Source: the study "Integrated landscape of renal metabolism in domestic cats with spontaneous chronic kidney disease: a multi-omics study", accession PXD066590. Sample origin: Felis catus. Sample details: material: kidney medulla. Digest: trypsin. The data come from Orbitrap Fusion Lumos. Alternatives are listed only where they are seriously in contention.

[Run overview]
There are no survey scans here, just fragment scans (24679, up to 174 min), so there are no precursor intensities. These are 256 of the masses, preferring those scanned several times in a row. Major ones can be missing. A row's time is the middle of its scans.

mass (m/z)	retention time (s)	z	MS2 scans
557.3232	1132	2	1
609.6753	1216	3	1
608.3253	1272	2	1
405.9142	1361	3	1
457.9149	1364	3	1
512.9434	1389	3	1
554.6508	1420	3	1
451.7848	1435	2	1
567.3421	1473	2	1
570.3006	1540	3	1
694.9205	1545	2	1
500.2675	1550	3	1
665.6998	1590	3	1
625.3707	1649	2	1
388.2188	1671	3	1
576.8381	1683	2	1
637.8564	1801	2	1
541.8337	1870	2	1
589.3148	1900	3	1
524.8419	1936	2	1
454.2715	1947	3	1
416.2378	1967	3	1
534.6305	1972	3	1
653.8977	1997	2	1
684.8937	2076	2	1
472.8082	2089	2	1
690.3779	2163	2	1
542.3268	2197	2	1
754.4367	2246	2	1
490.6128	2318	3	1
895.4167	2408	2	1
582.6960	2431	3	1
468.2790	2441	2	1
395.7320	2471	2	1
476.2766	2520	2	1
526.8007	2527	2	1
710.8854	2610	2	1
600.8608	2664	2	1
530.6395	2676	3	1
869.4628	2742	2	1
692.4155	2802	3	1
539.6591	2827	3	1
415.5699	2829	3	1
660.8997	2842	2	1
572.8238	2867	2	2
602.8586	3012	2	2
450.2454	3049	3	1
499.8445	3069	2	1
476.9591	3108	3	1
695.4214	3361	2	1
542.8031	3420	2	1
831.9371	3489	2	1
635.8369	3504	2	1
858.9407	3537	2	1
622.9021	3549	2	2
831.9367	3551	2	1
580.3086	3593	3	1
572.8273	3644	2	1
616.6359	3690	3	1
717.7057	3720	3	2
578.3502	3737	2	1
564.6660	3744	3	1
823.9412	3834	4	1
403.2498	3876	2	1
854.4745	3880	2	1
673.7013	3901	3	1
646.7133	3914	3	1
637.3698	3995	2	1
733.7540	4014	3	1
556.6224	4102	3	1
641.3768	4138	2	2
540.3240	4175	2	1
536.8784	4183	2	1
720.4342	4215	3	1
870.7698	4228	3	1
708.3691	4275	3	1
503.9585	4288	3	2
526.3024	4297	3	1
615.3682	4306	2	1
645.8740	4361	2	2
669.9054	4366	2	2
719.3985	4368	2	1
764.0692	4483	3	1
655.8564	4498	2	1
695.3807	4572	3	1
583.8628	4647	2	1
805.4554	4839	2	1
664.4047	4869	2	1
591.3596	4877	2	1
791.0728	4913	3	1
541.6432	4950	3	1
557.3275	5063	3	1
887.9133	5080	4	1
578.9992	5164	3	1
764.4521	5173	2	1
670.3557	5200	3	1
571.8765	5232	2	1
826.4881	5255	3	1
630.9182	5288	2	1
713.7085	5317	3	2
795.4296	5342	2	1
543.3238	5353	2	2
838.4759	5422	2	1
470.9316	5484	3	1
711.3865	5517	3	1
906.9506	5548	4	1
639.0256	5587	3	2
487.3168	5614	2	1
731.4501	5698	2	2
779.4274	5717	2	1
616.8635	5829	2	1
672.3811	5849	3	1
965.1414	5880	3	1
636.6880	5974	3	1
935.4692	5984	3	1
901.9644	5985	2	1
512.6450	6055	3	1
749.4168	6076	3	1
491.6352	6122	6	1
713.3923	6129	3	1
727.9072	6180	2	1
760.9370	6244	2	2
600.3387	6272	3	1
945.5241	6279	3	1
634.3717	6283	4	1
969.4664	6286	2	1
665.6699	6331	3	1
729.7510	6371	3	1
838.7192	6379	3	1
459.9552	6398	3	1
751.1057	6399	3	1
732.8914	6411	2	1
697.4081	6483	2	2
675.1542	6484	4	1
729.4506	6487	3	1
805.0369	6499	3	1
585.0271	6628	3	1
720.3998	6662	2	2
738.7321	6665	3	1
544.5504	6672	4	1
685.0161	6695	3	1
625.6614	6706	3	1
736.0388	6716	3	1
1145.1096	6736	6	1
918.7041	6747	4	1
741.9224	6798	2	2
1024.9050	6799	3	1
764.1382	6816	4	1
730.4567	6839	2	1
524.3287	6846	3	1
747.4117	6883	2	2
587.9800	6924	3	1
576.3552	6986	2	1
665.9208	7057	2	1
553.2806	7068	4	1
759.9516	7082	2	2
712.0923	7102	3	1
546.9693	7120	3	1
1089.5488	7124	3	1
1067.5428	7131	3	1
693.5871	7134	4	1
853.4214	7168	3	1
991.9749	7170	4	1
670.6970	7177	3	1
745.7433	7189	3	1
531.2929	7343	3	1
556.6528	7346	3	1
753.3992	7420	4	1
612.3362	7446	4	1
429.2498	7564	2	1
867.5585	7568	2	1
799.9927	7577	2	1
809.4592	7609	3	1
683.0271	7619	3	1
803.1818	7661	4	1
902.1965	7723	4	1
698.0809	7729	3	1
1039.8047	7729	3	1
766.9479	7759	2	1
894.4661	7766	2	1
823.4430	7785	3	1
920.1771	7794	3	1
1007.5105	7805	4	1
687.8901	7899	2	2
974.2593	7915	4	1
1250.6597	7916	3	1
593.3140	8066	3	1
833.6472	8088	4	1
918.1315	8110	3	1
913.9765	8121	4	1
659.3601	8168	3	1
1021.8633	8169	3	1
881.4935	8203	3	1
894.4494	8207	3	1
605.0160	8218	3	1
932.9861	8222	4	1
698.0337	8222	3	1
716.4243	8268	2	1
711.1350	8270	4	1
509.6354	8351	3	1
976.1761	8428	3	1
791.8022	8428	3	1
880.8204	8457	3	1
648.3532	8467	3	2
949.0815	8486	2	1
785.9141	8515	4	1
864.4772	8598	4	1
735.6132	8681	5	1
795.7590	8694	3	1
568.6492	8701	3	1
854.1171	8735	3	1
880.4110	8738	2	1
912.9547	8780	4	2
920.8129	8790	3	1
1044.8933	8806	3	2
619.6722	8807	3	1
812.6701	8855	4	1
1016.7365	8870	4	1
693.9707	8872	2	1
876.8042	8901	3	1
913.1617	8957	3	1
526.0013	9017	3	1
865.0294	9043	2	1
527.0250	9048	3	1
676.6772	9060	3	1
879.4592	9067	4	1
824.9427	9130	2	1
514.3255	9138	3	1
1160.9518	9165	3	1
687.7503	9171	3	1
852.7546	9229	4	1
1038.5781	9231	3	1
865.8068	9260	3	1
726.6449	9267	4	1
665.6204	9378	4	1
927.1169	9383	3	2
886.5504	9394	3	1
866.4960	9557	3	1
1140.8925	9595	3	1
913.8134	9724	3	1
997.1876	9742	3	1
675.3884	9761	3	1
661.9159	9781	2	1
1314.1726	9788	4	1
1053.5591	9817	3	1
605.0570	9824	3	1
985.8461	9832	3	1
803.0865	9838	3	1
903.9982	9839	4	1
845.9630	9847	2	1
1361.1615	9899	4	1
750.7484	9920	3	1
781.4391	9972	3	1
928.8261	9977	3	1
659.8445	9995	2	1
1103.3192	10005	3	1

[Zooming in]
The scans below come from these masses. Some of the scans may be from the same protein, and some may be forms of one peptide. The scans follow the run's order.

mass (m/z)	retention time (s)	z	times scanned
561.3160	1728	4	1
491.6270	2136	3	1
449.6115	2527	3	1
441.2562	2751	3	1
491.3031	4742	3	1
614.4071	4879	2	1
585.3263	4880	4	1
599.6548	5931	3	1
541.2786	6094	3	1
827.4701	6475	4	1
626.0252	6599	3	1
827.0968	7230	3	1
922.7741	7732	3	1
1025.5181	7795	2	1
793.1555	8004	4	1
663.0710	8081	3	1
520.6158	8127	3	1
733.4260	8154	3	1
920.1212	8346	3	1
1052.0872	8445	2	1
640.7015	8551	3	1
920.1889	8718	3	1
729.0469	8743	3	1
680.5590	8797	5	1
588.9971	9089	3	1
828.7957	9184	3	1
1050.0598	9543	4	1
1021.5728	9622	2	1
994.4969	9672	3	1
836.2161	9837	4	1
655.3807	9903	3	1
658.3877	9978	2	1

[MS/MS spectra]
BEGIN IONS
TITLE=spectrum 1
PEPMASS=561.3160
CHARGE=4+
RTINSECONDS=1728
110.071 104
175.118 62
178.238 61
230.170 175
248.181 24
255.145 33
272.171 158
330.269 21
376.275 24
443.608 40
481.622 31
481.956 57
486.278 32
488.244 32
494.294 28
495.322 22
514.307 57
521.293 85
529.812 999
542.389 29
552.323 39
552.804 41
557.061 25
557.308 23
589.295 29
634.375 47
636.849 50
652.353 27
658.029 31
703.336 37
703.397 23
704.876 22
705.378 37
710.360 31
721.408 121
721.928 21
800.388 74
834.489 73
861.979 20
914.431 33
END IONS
Match: (+229.16)-YQLSIHK(+229.16)NPNTSEPR (99%)
Explained peaks: immonium H 110.071; y1 175.118; intact tag 230.170; y2-NH3 255.145; y2 272.171; b7³⁺ 443.608; b8³⁺ 481.622; b6²⁺ 486.278; y4 488.244; b2 521.293; precursor-NH3⁴⁺ 557.061; precursor-NH3⁴⁺ isotope 557.308; y5 589.295; b3 634.375; y6 703.336; b4-H2O 703.397; y10²⁺ 704.876; b4 721.408; b8²⁺ 721.928; y7 800.388; b5 834.489; y8 914.431

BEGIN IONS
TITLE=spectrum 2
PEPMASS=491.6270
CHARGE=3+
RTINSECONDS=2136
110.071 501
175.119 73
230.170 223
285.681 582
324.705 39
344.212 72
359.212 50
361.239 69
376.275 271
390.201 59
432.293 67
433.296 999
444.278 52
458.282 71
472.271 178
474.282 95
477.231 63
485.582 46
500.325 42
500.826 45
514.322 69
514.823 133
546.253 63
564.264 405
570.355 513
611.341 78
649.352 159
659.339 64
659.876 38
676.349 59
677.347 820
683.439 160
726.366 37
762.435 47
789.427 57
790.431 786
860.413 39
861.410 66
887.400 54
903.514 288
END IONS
Match: (+229.16)-C(+57.02)SSILLHGK(+229.16) (99%)
Explained peaks: immonium H 110.071; intact tag 230.170; y3²⁺ 285.681; y1 376.275; b1 390.201; y2 433.296; b2 477.231; b3-H2O 546.253; b3 564.264; y3 570.355; a4 649.352; b4-H2O 659.339; b4 677.347; y4 683.439; a5 762.435; b5 790.431; b6 903.514
Further peaks fit a co-eluting peptide: (+229.16)-NQLC(+57.02)DHWIR (3+), giving y1 175.119; b2 472.271; y3 474.282; y4 611.341; y5 726.366; b5 860.413

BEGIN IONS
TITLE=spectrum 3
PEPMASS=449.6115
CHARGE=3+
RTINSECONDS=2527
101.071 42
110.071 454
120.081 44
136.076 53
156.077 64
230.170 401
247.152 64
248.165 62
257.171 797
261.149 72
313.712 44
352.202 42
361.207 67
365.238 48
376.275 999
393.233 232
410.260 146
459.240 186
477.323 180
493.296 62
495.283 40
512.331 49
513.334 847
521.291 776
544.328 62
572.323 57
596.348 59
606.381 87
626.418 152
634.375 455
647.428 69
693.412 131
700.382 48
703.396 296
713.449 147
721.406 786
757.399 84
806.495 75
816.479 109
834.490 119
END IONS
Compared with scan 1, the neutral mass is about 895.42 Da lighter. Shared peaks include that scan's b2, b3, b4 and b5. Shifted by that mass, divided by the ion's charge: that scan's y10²⁺ to 257.171 (y2²⁺ here).
Match: (+229.16)-YQLSIHK(+229.16) (99%)
Explained peaks: immonium Q 101.071; immonium H 110.071; immonium Y 136.076; intact tag 230.170; y2²⁺ 257.171; y3²⁺ 313.712; a1 365.238; y1 376.275; b1 393.233; a2 493.296; y2 513.334; b2 521.291; a3 606.381; y3 626.418; b3 634.375; a4 693.412; b4-H2O 703.396; y4 713.449; b4 721.406; a5 806.495; b5-H2O 816.479; b5 834.490

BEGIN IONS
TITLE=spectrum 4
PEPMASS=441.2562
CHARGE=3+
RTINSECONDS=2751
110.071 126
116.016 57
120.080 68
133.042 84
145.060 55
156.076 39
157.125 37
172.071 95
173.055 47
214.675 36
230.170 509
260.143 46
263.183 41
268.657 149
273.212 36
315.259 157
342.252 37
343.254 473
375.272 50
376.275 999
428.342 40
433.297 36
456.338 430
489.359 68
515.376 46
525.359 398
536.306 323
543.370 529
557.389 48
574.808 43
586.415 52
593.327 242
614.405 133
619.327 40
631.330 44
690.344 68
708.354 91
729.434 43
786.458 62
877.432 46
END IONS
Match: (+229.16)-IISAN(+0.98)GC(+57.02)K(+229.16) (99%)
Explained peaks: immonium C(cam) 133.042; N(+0.98)G-CO internal 145.060; N(+0.98)G internal 173.055; intact tag 230.170; y2-NH3²⁺ 260.143; y2²⁺ 268.657; a1 315.259; b1 343.254; y1 376.275; a2 428.342; b2 456.338; a3 515.376; b3-H2O 525.359; y2 536.306; b3 543.370; a4 586.415; y3 593.327; b4 614.405; y4-H2O 690.344; y4 708.354; b5 729.434; b6 786.458

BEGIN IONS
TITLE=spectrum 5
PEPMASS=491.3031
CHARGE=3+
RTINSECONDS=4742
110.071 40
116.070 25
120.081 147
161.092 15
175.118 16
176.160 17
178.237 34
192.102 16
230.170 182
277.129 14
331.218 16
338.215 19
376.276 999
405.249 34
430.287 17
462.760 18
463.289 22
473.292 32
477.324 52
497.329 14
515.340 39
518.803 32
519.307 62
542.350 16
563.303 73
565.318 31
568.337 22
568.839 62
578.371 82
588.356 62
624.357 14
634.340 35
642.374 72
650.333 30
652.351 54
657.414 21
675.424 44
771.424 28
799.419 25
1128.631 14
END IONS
Match: unassigned

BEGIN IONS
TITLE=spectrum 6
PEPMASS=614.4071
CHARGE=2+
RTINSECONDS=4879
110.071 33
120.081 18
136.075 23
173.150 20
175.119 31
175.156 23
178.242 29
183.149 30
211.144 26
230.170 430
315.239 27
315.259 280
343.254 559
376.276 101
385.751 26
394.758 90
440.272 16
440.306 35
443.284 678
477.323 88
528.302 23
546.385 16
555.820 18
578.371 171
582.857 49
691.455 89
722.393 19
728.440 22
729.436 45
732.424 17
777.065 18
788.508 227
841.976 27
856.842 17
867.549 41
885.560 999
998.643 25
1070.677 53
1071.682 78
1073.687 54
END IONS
Match: (+229.16)-IPPLTTK(+229.16) (65%) / (+229.16)-LPPLTTK(+229.16) (30%)
Explained peaks under the best match: PL-CO internal 183.149; PL internal 211.144; intact tag 230.170; a1 315.259; b1 343.254; y1 376.276; y5-H2O²⁺ 385.751; y5²⁺ 394.758; b2 440.306; y6²⁺ 443.284; y2 477.323; y3 578.371; y4 691.455; y5 788.508; y6-H2O 867.549; y6 885.560

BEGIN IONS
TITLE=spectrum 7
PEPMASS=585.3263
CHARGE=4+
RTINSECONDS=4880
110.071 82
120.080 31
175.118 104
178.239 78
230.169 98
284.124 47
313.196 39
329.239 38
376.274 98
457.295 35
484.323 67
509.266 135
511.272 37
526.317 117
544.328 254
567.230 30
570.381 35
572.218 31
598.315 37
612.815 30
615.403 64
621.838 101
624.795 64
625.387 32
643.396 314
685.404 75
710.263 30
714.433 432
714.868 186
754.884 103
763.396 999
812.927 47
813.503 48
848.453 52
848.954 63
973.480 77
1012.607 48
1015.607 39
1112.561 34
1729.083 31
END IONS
Match: (+229.16)-GGLSVAVPGEIRGYELAHQR (99%)
Explained peaks: immonium H 110.071; y1 175.118; intact tag 230.169; PGE internal 284.124; b3 457.295; y13³⁺ 509.266; y4 511.272; b4-H2O 526.317; b4 544.328; a5 615.403; y10²⁺ 621.838; b5-H2O 625.387; b5 643.396; b6 714.433; y12²⁺ 714.868; y13-NH3²⁺ 754.884; y13²⁺ 763.396; y14²⁺ 812.927; b7 813.503; y15²⁺ 848.453; y15²⁺ isotope 848.954; y8 973.480; y9-NH3 1112.561

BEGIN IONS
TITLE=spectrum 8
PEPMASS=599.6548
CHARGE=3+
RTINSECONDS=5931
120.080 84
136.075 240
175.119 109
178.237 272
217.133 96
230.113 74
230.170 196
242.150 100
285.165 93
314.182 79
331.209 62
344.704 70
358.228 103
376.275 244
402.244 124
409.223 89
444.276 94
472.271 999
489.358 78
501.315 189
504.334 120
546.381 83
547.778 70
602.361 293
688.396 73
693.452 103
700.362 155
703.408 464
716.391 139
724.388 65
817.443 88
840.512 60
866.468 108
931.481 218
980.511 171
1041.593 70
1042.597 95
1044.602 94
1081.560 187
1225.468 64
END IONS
Match: (+229.16)-QNPFTNYTTVAGVR (99%)
Explained peaks: immonium F 120.080; immonium Y 136.075; y1 175.119; intact tag 230.170; y3-NH3 314.182; y3 331.209; b1 358.228; y4 402.244; a2 444.276; b2 472.271; y5 501.315; y6 602.361; a4 688.396; y7 703.408; b4 716.391; b5 817.443; y8 866.468; b6 931.481; y9 980.511; y10 1081.560

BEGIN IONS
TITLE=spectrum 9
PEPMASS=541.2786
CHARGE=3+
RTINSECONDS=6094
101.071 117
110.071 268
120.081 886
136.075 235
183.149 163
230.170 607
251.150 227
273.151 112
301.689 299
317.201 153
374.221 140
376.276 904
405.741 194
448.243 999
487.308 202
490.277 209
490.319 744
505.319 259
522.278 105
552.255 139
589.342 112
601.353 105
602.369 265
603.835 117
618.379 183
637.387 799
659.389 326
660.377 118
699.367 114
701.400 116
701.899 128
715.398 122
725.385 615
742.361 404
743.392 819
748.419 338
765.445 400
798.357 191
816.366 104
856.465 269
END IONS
Match: HLWDYTFGPEK(+229.16) (99%)
Explained peaks: immonium H 110.071; immonium F 120.081; immonium Y 136.075; intact tag 230.170; b2 251.150; y3²⁺ 301.689; y1 376.276; y2-H2O 487.308; y2 505.319; b4 552.255; y3 602.369; y4 659.389; b6-H2O 798.357; b6 816.366

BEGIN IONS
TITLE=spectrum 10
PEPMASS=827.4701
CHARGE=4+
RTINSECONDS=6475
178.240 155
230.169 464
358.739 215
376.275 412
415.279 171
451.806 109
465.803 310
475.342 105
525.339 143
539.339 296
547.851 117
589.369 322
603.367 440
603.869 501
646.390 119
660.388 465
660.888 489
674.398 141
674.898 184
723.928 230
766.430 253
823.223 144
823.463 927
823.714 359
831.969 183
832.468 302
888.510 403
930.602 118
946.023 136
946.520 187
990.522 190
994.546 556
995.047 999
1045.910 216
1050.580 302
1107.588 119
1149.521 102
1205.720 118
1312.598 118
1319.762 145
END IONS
Match: (+229.16)-K(+229.16)ELTFQNPDLSEVK(+229.16)EEEQVK(+229.16) (99%)
Explained peaks: intact tag 230.169; b2²⁺ 358.739; y1 376.275; b3²⁺ 415.279; b4²⁺ 465.803; y2 475.342; b5²⁺ 539.339; b6²⁺ 603.367; b6²⁺ isotope 603.869; b7²⁺ 660.388; b7²⁺ isotope 660.888; y7²⁺ 674.398; y7²⁺ isotope 674.898; y8²⁺ 723.928; b9²⁺ 766.430; y10-NH3²⁺ 823.463; y10²⁺ 831.969; y10²⁺ isotope 832.468; y11²⁺ 888.510; b4 930.602; y12²⁺ 946.023; y12²⁺ isotope 946.520; y6 990.522; y13²⁺ 994.546; y13²⁺ isotope 995.047; b6 1205.720; b7 1319.762

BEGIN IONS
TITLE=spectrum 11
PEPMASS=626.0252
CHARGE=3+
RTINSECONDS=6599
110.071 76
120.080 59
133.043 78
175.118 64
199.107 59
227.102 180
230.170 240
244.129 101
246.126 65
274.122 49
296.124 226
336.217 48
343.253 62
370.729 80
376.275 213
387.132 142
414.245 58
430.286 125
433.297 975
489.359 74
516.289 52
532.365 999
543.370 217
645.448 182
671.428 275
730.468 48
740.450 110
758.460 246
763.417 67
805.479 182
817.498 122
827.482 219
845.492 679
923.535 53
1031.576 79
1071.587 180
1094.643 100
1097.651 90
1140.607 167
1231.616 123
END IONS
Match: (+229.16)-LSIQSSPEC(+57.02)IVGK(+229.16) (99%)
Explained peaks: immonium C(cam) 133.043; PE-CO internal 199.107; PE internal 227.102; intact tag 230.170; C(+57.02)I-CO internal 246.126; C(+57.02)I internal 274.122; b1 343.253; y1 376.275; PEC(+57.02) internal 387.132; b2 430.286; y2 433.297; y7²⁺ 516.289; y3 532.365; b3 543.370; y4 645.448; b4 671.428; a5 730.468; b5-H2O 740.450; b5 758.460; y5 805.479; a6 817.498; b6-H2O 827.482; b6 845.492; y7 1031.576; b8 1071.587; b9 1231.616

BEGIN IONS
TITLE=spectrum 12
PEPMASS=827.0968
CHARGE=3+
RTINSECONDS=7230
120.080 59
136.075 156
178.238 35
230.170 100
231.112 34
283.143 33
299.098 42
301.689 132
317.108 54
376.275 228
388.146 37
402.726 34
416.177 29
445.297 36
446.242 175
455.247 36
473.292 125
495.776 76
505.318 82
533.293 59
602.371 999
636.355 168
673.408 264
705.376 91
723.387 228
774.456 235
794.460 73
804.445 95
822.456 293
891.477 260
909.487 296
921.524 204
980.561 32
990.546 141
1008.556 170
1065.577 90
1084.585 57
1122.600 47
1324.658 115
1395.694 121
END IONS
Match: (+229.16)-SGVYSVSVGGSDAYFTAPEK(+229.16) (99%)
Explained peaks: immonium F 120.080; immonium Y 136.075; intact tag 230.170; y3²⁺ 301.689; GGSD internal 317.108; y1 376.275; a3 445.297; b3 473.292; y2 505.318; y3 602.371; b4 636.355; y4 673.408; b5-H2O 705.376; b5 723.387; y5 774.456; a6 794.460; b6-H2O 804.445; b6 822.456; b7-H2O 891.477; b7 909.487; y6 921.524; a8 980.561; b8-H2O 990.546; b8 1008.556; b9 1065.577; y7 1084.585; b10 1122.600; b12 1324.658; b13 1395.694

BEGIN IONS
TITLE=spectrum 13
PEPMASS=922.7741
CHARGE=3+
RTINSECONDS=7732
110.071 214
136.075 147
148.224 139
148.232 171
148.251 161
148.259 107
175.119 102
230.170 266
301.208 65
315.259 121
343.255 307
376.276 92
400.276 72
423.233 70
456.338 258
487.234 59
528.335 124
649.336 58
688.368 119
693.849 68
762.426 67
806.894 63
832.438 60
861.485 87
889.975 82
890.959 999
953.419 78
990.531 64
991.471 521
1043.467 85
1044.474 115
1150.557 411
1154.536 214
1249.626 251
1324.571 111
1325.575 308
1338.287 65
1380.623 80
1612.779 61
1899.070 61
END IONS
Match: (+229.16)-AVQC(+57.02)TSDYPEHVC(+57.02)EVLLTMER (99%)
Explained peaks: immonium H 110.071; immonium Y 136.075; y1 175.119; intact tag 230.170; b1 301.208; b2 400.276; b3 528.335; y5 649.336; b4 688.368; y11²⁺ 693.849; y6 762.426; y13²⁺ 806.894; y7 861.485; b14²⁺ 953.419; y8 990.531; b7 991.471; y9 1150.557; b8 1154.536; y10 1249.626; b10 1380.623; y13 1612.779

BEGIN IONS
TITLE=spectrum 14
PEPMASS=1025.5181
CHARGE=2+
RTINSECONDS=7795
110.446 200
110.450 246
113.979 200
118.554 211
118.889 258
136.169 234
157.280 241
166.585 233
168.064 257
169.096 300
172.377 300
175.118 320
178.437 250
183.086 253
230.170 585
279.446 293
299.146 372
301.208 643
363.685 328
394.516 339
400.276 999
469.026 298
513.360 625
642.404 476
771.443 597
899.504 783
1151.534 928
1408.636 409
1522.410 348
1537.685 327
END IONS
Match: (+229.16)-AVIEEQPALC(+57.02)EVFC(+57.02)R (99%)
Explained peaks: PA internal 169.096; y1 175.118; intact tag 230.170; b1 301.208; b2 400.276; b3 513.360; b4 642.404; b5 771.443; b6 899.504; y9 1151.534; y11 1408.636; y12 1537.685

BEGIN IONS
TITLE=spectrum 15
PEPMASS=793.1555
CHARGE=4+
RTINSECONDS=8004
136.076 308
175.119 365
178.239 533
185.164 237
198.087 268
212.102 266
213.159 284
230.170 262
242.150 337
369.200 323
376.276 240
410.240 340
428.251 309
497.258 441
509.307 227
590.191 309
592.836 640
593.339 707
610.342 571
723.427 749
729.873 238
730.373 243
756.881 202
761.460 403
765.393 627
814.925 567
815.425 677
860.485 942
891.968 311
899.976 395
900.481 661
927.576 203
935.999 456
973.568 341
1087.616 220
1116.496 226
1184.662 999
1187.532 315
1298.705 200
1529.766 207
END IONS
Match: LVNTVAGC(+57.02)ADDALAGLVAC(+57.02)NPNLHLLQGHR (99%)
Explained peaks: y1 175.119; a2 185.164; NP internal 212.102; b2 213.159; LQ internal 242.150; y3 369.200; b4-H2O 410.240; b4 428.251; y4 497.258; b5-H2O 509.307; y10²⁺ 592.836; y10²⁺ isotope 593.339; y5 610.342; y6 723.427; y12²⁺ 729.873; y12²⁺ isotope 730.373; y13-NH3²⁺ 756.881; y13²⁺ 765.393; y14²⁺ 814.925; y14²⁺ isotope 815.425; y7 860.485; y16²⁺ 899.976; y16²⁺ isotope 900.481; y8 973.568; y9 1087.616; b11 1116.496; y10 1184.662; b12 1187.532; y11 1298.705; y13 1529.766

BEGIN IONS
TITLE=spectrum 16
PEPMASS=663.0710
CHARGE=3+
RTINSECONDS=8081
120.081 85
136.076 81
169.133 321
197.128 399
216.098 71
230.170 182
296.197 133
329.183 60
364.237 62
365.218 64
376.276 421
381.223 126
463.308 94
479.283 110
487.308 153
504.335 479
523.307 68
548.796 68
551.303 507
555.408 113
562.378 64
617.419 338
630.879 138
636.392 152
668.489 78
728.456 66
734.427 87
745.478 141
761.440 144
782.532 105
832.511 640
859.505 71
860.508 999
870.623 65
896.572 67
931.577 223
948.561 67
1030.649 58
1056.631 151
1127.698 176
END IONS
Match: (+229.16)-GTYIPVPVVSQLQK(+229.16) (99%)
Explained peaks: immonium Y 136.076; PV-CO internal 169.133; PV internal 197.128; SQ internal 216.098; intact tag 230.170; VPV internal 296.197; SQL internal 329.183; y1 376.276; y2-NH3 487.308; y2 504.335; a3 523.307; b3 551.303; y3 617.419; y4-NH3 728.456; y4 745.478; b5 761.440; y5 832.511; b6 860.508; y6 931.577; y7 1030.649; b8 1056.631; y8 1127.698
Further peaks fit a co-eluting peptide: (+229.16)-VLLINNAATLGDVSK(+229.16) (3+), giving y2 463.308; b3 555.408; y3 562.378; b4 668.489; y5 734.427; b5 782.532; b6 896.572; y7 948.561

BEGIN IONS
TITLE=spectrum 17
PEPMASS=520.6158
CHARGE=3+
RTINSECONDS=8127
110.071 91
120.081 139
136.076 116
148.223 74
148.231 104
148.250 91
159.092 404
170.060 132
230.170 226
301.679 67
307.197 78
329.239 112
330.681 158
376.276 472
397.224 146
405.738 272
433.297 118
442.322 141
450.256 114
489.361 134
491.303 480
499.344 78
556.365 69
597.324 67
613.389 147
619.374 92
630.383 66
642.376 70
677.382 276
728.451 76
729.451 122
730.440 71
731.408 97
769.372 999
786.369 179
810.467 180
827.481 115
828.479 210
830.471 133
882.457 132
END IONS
Match: (+229.16)-GYFGDIWDK(+229.16) via the M+1 peak (99%)
Explained peaks: immonium F 120.081; immonium Y 136.076; immonium W 159.092; intact tag 230.170; y3-NH3²⁺ 330.681; y1 376.276; b2 450.256; y2 491.303; b3 597.324; y3 677.382; b5 769.372; b6 882.457

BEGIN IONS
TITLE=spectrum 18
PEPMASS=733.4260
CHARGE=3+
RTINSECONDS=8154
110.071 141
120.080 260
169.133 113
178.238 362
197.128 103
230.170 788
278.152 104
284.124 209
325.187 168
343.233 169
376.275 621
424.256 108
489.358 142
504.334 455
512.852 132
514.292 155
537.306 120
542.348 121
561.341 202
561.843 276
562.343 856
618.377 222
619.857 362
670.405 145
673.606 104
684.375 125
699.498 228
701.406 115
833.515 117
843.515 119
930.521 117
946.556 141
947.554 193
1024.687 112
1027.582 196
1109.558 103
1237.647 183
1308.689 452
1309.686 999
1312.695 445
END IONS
Match: (+229.16)-LQAQLN(+0.98)ELQAQLNQK(+229.16) (35%) / (+229.16)-LQAQLNELQAQLNQK(+229.16) via the M+1 peak (15%)
Explained peaks under the best match: intact tag 230.170; y1 376.275; y2 504.334; b3 542.348; y3 618.377; b4 670.405

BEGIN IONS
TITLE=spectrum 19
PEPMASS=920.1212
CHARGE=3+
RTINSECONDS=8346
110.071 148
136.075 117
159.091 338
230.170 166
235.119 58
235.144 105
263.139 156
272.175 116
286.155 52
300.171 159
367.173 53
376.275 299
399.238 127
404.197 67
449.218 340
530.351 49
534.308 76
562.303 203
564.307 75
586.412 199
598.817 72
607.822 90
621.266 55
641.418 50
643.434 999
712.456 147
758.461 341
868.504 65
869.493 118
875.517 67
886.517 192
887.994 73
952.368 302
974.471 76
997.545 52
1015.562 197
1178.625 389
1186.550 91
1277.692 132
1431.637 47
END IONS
Match: (+229.16)-ANIIAYHDSIMNPDYNVEFFR (90%)
Explained peaks: immonium H 110.071; immonium Y 136.075; intact tag 230.170; b8²⁺ 564.307; b9-H2O²⁺ 598.817; b9²⁺ 607.822; b4 641.418; b5 712.456; b6 875.517; y7 974.471; y9 1186.550; y11 1431.637

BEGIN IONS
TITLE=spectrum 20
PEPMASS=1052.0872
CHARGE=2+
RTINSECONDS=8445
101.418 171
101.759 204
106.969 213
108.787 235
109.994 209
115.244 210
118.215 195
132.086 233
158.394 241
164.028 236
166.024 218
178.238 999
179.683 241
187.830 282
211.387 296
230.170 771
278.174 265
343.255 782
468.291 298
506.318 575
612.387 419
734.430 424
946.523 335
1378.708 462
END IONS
Match: (+229.16)-LYIDETVNSNIPINLR (90%)
Explained peaks: intact tag 230.170; b1 343.255; b2 506.318; y5 612.387; b4 734.430; b10 1378.708

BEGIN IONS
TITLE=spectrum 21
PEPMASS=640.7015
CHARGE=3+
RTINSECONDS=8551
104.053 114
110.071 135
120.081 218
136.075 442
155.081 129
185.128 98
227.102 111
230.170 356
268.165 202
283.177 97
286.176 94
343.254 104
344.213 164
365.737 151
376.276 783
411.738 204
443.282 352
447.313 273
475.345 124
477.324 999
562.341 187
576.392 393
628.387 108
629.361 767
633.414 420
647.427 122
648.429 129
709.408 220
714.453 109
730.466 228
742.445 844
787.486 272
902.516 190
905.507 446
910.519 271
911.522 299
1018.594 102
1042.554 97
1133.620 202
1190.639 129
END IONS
Match: (+229.16)-NVWIYLDGPGVTK(+229.16) (99%)
Explained peaks: immonium Y 136.075; GP internal 155.081; intact tag 230.170; b1 344.213; y5²⁺ 365.737; y1 376.276; b2 443.282; y2 477.324; y3 576.392; b3 629.361; y4 633.414; a4 714.453; y5 730.466; b4 742.445; y6 787.486; y7 902.516; b5 905.507; b6 1018.594; b7 1133.620; b8 1190.639

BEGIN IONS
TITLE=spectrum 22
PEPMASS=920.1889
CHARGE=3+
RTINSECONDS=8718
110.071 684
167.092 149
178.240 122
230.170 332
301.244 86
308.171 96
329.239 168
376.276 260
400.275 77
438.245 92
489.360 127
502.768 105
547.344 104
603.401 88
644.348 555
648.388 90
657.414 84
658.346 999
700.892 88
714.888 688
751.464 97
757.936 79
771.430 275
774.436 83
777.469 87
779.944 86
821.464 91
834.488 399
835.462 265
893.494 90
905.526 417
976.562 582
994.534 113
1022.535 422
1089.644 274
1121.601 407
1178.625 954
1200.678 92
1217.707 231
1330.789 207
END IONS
Match: (+229.16)-VAFTGSTEVGHLIQIAAGSSNLK(+229.16) (99%)
Explained peaks: immonium H 110.071; intact tag 230.170; a1 301.244; GHL internal 308.171; b1 329.239; y1 376.276; b2 400.275; y2 489.360; b3 547.344; y3 603.401; b4 648.388; b11²⁺ 658.346; b12²⁺ 714.888; b13²⁺ 771.430; b6-H2O 774.436; y5 777.469; y6 834.488; b14²⁺ 835.462; b7 893.494; y7 905.526; y8 976.562; b8 1022.535; y9 1089.644; b9 1121.601; b10 1178.625; y10-NH3 1200.678; y10 1217.707; y11 1330.789

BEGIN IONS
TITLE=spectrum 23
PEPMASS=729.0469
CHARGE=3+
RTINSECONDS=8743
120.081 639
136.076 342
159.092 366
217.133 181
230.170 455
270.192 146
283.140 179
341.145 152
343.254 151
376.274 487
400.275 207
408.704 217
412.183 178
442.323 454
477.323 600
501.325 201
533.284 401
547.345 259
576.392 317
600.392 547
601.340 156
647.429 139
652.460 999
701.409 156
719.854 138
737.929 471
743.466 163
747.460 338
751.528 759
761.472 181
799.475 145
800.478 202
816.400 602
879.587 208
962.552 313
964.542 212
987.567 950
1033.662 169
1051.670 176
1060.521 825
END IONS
Match: (+229.16)-AVTVFTNYPFPGEPFNR (99%)
Explained peaks: immonium F 120.081; immonium Y 136.076; intact tag 230.170; b2 400.275; y7²⁺ 408.704; b3 501.325; y4 533.284; b4 600.392; b5 747.460; y7 816.400; b7 962.552; y9 1060.521
Further peaks fit a co-eluting peptide: (+229.16)-LVPLVQATFPENAVTK(+229.16) (3+), giving y1 376.274; b2 442.323; y2 477.323; y3 576.392; y4 647.429; b4 652.460; b5 751.528; y5 761.472; b6 879.587; y7 987.567; b8 1051.670

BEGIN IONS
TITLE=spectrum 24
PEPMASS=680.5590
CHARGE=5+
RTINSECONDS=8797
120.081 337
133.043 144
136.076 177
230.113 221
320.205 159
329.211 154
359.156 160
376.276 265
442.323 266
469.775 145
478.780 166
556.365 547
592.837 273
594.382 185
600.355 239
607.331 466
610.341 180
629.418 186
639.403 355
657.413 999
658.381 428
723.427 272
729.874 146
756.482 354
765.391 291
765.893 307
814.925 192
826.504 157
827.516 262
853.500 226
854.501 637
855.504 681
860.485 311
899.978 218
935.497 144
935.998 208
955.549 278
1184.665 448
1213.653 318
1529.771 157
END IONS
Against scan 15, this peptide measures about 229.17 Da heavier. Shared peaks include that scan's y6, y7, y10, y10²⁺, y12²⁺, y13²⁺, y14²⁺ and y16²⁺. Shifted by that mass: that scan's b2 to 442.323, b4 to 657.413.
Match: (+229.16)-LVNTVAGC(+57.02)ADDALAGLVAC(+57.02)NPNLHLLQGHR (90%)
Explained peaks: immonium C(cam) 133.043; b2 442.323; y8-NH3²⁺ 478.780; b3 556.365; y10²⁺ 592.837; y5 610.341; a4 629.418; b4-H2O 639.403; b4 657.413; y6 723.427; y12²⁺ 729.874; b5 756.482; y13²⁺ 765.391; y13²⁺ isotope 765.893; y14²⁺ 814.925; b6 827.516; y7 860.485; y16²⁺ 899.978; y17²⁺ 935.497; y17²⁺ isotope 935.998; y10 1184.665; b13 1529.771

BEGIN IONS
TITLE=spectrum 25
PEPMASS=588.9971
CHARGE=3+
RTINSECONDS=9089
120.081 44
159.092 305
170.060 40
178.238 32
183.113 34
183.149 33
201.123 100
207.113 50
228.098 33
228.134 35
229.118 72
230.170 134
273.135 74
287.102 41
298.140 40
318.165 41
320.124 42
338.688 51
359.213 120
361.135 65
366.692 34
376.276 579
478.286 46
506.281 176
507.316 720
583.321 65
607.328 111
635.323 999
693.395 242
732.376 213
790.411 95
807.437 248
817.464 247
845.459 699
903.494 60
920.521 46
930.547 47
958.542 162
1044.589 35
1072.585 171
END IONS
Match: (+229.16)-EFEPLLNWMK(+229.16) (99%)
Explained peaks: immonium F 120.081; immonium W 159.092; LN internal 228.134; intact tag 230.170; y3-NH3²⁺ 338.688; b1 359.213; y1 376.276; a2 478.286; b2 506.281; y2 507.316; precursor-NH3³⁺ 583.321; a3 607.328; b3 635.323; y3 693.395; b4 732.376; y4-NH3 790.411; y4 807.437; a5 817.464; b5 845.459; y5-NH3 903.494; y5 920.521; a6 930.547; b6 958.542; a7 1044.589; b7 1072.585

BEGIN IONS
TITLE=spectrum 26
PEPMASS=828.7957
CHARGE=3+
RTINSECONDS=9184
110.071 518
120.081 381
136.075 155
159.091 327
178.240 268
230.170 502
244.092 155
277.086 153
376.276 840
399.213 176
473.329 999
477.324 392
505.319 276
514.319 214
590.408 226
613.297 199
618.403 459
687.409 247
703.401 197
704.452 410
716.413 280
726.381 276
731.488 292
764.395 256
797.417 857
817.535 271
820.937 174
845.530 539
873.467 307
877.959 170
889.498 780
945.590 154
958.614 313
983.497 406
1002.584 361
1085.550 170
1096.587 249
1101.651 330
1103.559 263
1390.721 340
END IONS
Match: (+229.16)-HDMLAWINESLQLNLTK(+229.16) (99%)
Explained peaks: immonium H 110.071; immonium W 159.091; intact tag 230.170; y1 376.276; b5²⁺ 399.213; y2 477.324; y3 590.408; b3 613.297; y4 704.452; b4 726.381; b5 797.417; y5 817.535; y6 945.590; b6 983.497; b7 1096.587

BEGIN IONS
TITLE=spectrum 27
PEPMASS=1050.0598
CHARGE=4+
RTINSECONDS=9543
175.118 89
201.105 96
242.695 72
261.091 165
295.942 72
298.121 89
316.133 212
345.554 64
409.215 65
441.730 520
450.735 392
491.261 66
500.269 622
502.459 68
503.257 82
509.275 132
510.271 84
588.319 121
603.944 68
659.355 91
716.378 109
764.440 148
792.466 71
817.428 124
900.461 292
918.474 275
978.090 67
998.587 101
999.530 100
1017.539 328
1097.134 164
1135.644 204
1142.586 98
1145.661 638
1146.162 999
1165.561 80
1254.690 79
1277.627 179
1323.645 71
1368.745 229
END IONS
Match: (+229.16)-GTEAAGTTVMEAIPMSMPPTIQFNK(+229.16)PFVIILYDR (90%)
Explained peaks: y1 175.118; ME internal 261.091; PMS-H2O internal 298.121; PMS internal 316.133; IQFN internal 503.257; b4 588.319; b5 659.355; b6 716.378; y6 792.466; b7 817.428; b8-H2O 900.461; b8 918.474; b9-H2O 999.530; b9 1017.539; y16²⁺ 1097.134; y9 1135.644; y17²⁺ 1145.661; y17²⁺ isotope 1146.162; y19²⁺ 1254.690; b11 1277.627; y21²⁺ 1368.745

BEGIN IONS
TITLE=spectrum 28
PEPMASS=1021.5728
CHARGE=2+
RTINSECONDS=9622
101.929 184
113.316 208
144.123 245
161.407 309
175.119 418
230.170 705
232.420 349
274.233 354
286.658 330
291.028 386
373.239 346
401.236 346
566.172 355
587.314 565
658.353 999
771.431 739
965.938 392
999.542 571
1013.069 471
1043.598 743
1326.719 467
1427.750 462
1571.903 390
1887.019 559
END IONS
Match: (+229.16)-GNWALLDQVAALTWVR (90%)
Explained peaks: y1 175.119; intact tag 230.170; a2 373.239; b2 401.236; b3 587.314; b4 658.353; b5 771.431; b7 999.542; precursor-NH3²⁺ 1013.069; y9 1043.598

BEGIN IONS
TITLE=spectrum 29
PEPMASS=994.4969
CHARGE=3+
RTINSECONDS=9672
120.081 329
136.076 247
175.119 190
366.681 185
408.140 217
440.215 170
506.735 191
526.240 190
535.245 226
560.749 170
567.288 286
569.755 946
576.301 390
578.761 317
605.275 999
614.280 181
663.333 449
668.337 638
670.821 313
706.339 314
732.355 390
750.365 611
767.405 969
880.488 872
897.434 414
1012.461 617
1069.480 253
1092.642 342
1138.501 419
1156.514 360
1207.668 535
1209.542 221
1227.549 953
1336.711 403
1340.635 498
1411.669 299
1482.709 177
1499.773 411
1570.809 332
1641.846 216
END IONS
Match: (+229.16)-MGSASSFDGSALAAYEDVLIVTTQYR (99%)
Explained peaks: immonium F 120.081; immonium Y 136.076; y1 175.119; YED internal 408.140; y4 567.288; b4 576.301; b5 663.333; y5 668.337; b6-H2O 732.355; b6 750.365; y6 767.405; y7 880.488; b7 897.434; b8 1012.461; b9 1069.480; y9 1092.642; b10-H2O 1138.501; b10 1156.514; y10 1207.668; b11-H2O 1209.542; b11 1227.549; y11 1336.711; b12 1340.635; b13 1411.669; b14 1482.709; y12 1499.773; y13 1570.809; y14 1641.846

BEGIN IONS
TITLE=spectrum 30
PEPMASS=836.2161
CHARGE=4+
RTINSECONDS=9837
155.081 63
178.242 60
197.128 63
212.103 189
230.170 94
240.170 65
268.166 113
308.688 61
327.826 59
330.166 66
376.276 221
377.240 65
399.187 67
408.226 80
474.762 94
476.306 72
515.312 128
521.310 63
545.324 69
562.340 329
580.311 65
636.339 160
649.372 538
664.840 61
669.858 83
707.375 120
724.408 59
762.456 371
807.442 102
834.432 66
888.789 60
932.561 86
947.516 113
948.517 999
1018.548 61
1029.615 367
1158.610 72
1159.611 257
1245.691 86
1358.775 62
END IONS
Match: (+229.16)-FVC(+57.02)AQLPNPVLESISVIDTPGILSGEK(+229.16) (99%)
Explained peaks: PG internal 155.081; PV internal 197.128; PN internal 212.103; intact tag 230.170; PGI internal 268.166; LES internal 330.166; y1 376.276; b1 377.240; PNPV internal 408.226; b2 476.306; y8²⁺ 515.312; PNPVL internal 521.310; y3 562.340; b3 636.339; y4 649.372; b4 707.375; y5 762.456; y7 932.561; b6 948.517; y8 1029.615; b8 1159.611; y10 1245.691; y11 1358.775

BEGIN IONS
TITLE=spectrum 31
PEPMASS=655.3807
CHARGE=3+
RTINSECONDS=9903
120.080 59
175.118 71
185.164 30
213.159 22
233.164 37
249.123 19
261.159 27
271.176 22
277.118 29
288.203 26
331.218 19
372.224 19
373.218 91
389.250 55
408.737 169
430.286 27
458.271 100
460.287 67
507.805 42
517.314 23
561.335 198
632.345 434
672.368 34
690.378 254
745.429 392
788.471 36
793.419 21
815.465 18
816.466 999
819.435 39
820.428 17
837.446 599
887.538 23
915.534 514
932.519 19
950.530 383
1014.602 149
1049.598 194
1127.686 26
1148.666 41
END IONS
Match: (+229.16)-TVSDLAVVLFETATLR (99%)
Explained peaks: immonium F 120.080; y1 175.118; VL-CO internal 185.164; VL internal 213.159; LF-CO internal 233.164; FE-CO internal 249.123; LF internal 261.159; y2-NH3 271.176; FE internal 277.118; y2 288.203; b1 331.218; y3-NH3 372.224; y3 389.250; b2 430.286; y4 460.287; b3 517.314; y5 561.335; b4 632.345; y6-H2O 672.368; y6 690.378; b5 745.429; a6 788.471; b6 816.466; y7-H2O 819.435; y7 837.446; a7 887.538; b7 915.534; y8-H2O 932.519; y8 950.530; b8 1014.602; y9 1049.598; b9 1127.686; y10 1148.666

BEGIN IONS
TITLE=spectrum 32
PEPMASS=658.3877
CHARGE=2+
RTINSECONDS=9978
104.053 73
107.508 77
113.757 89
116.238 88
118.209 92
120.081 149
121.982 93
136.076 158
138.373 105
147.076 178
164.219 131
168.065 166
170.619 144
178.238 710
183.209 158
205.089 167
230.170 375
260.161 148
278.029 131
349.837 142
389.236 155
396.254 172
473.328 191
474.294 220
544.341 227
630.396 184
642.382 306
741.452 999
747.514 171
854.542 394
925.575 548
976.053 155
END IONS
Match: (+229.16)-LMPAVLAMIQ (99%)
Explained peaks: immonium M 104.053; y1 147.076; intact tag 230.170; y2 260.161; b2 474.294; b4 642.382; b5 741.452; b6 854.542; b7 925.575

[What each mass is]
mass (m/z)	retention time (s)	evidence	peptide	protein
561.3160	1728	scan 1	(+229.16)-YQLSIHK(+229.16)NPNTSEPR	ATP1A1
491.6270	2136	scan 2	(+229.16)-C(+57.02)SSILLHGK(+229.16)	ATP1A1
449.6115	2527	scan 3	(+229.16)-YQLSIHK(+229.16)	ATP1A1
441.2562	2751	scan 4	(+229.16)-IISAN(+0.98)GC(+57.02)K(+229.16)	ATP1A1
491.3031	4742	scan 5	unassigned	-
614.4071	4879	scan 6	(+229.16)-IPPLTTK(+229.16) (I or L uncertain)	CARKD
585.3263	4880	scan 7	(+229.16)-GGLSVAVPGEIRGYELAHQR	GGT1
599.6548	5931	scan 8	(+229.16)-QNPFTNYTTVAGVR	Sulfotransferase (A0ABI7X3L8)
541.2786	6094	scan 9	HLWDYTFGPEK(+229.16)	CORO2B
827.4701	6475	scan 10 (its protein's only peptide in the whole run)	(+229.16)-K(+229.16)ELTFQNPDLSEVK(+229.16)EEEQVK(+229.16)	LRRFIP1 (rests on one peptide)
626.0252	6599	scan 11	(+229.16)-LSIQSSPEC(+57.02)IVGK(+229.16)	F13A1
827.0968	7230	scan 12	(+229.16)-SGVYSVSVGGSDAYFTAPEK(+229.16)	CRP
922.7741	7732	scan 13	(+229.16)-AVQC(+57.02)TSDYPEHVC(+57.02)EVLLTMER	SART3
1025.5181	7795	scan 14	(+229.16)-AVIEEQPALC(+57.02)EVFC(+57.02)R	GGT1
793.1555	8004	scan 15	LVNTVAGC(+57.02)ADDALAGLVAC(+57.02)NPNLHLLQGHR	TKFC
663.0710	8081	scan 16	(+229.16)-GTYIPVPVVSQLQK(+229.16)	F13A1
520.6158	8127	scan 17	(+229.16)-GYFGDIWDK(+229.16) via the M+1 peak	FAAH
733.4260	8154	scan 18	(+229.16)-LQAQLN(+0.98)ELQAQLNQK(+229.16) (only a guess)	NUMA1, if the peptide is right
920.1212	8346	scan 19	(+229.16)-ANIIAYHDSIMNPDYNVEFFR	UBA2
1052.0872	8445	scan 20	(+229.16)-LYIDETVNSNIPINLR	FGB
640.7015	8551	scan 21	(+229.16)-NVWIYLDGPGVTK(+229.16)	F13A1
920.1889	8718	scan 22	(+229.16)-VAFTGSTEVGHLIQIAAGSSNLK(+229.16)	ALDH2
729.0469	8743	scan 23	(+229.16)-AVTVFTNYPFPGEPFNR	AGL
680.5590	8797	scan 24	(+229.16)-LVNTVAGC(+57.02)ADDALAGLVAC(+57.02)NPNLHLLQGHR	TKFC
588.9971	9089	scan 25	(+229.16)-EFEPLLNWMK(+229.16)	HSP90B1
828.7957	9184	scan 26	(+229.16)-HDMLAWINESLQLNLTK(+229.16)	MAPRE1
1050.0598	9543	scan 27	(+229.16)-GTEAAGTTVMEAIPMSMPPTIQFNK(+229.16)PFVIILYDR	SERPINA4
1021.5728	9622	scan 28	(+229.16)-GNWALLDQVAALTWVR	CES5A
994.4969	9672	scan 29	(+229.16)-MGSASSFDGSALAAYEDVLIVTTQYR	CES5A
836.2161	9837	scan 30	(+229.16)-FVC(+57.02)AQLPNPVLESISVIDTPGILSGEK(+229.16)	EHD3
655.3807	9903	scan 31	(+229.16)-TVSDLAVVLFETATLR	HSP90B1
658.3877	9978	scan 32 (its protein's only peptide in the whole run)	(+229.16)-LMPAVLAMIQ	glutathione transferase (A0ABI7ZEN0) (rests on one peptide)

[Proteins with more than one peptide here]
- Scans 1, 2, 3 and 4: 4 peptides of Sodium/potassium-transporting ATPase subunit alpha (ATP1A1, A0ABI8A2Q4). These scans cover residues 235-242, 518-532 and 548-556 of its 1075 residues.
- Scans 7 and 14: 2 peptides of Glutathione hydrolase (GGT1, A0ABI7Z0N0). These scans cover residues 127-146 and 182-196 of its 568 residues.
- Scans 11, 16 and 21: 3 peptides of Transglutaminase-like domain-containing protein (F13A1, A0ABI7ZRT8). These scans cover residues 115-128, 145-157 and 663-675 of its 732 residues.
- Scans 25 and 31: 2 peptides of Histidine kinase/HSP90-like ATPase domain-containing protein (HSP90B1, A0ABI7Y6V5). These scans cover residues 530-539 and 625-640 of its 720 residues.
- Scans 28 and 29: 2 peptides of Carboxylesterase 5A (CES5A, Q8I034). These scans cover residues 151-176 and 192-207 of its 545 residues.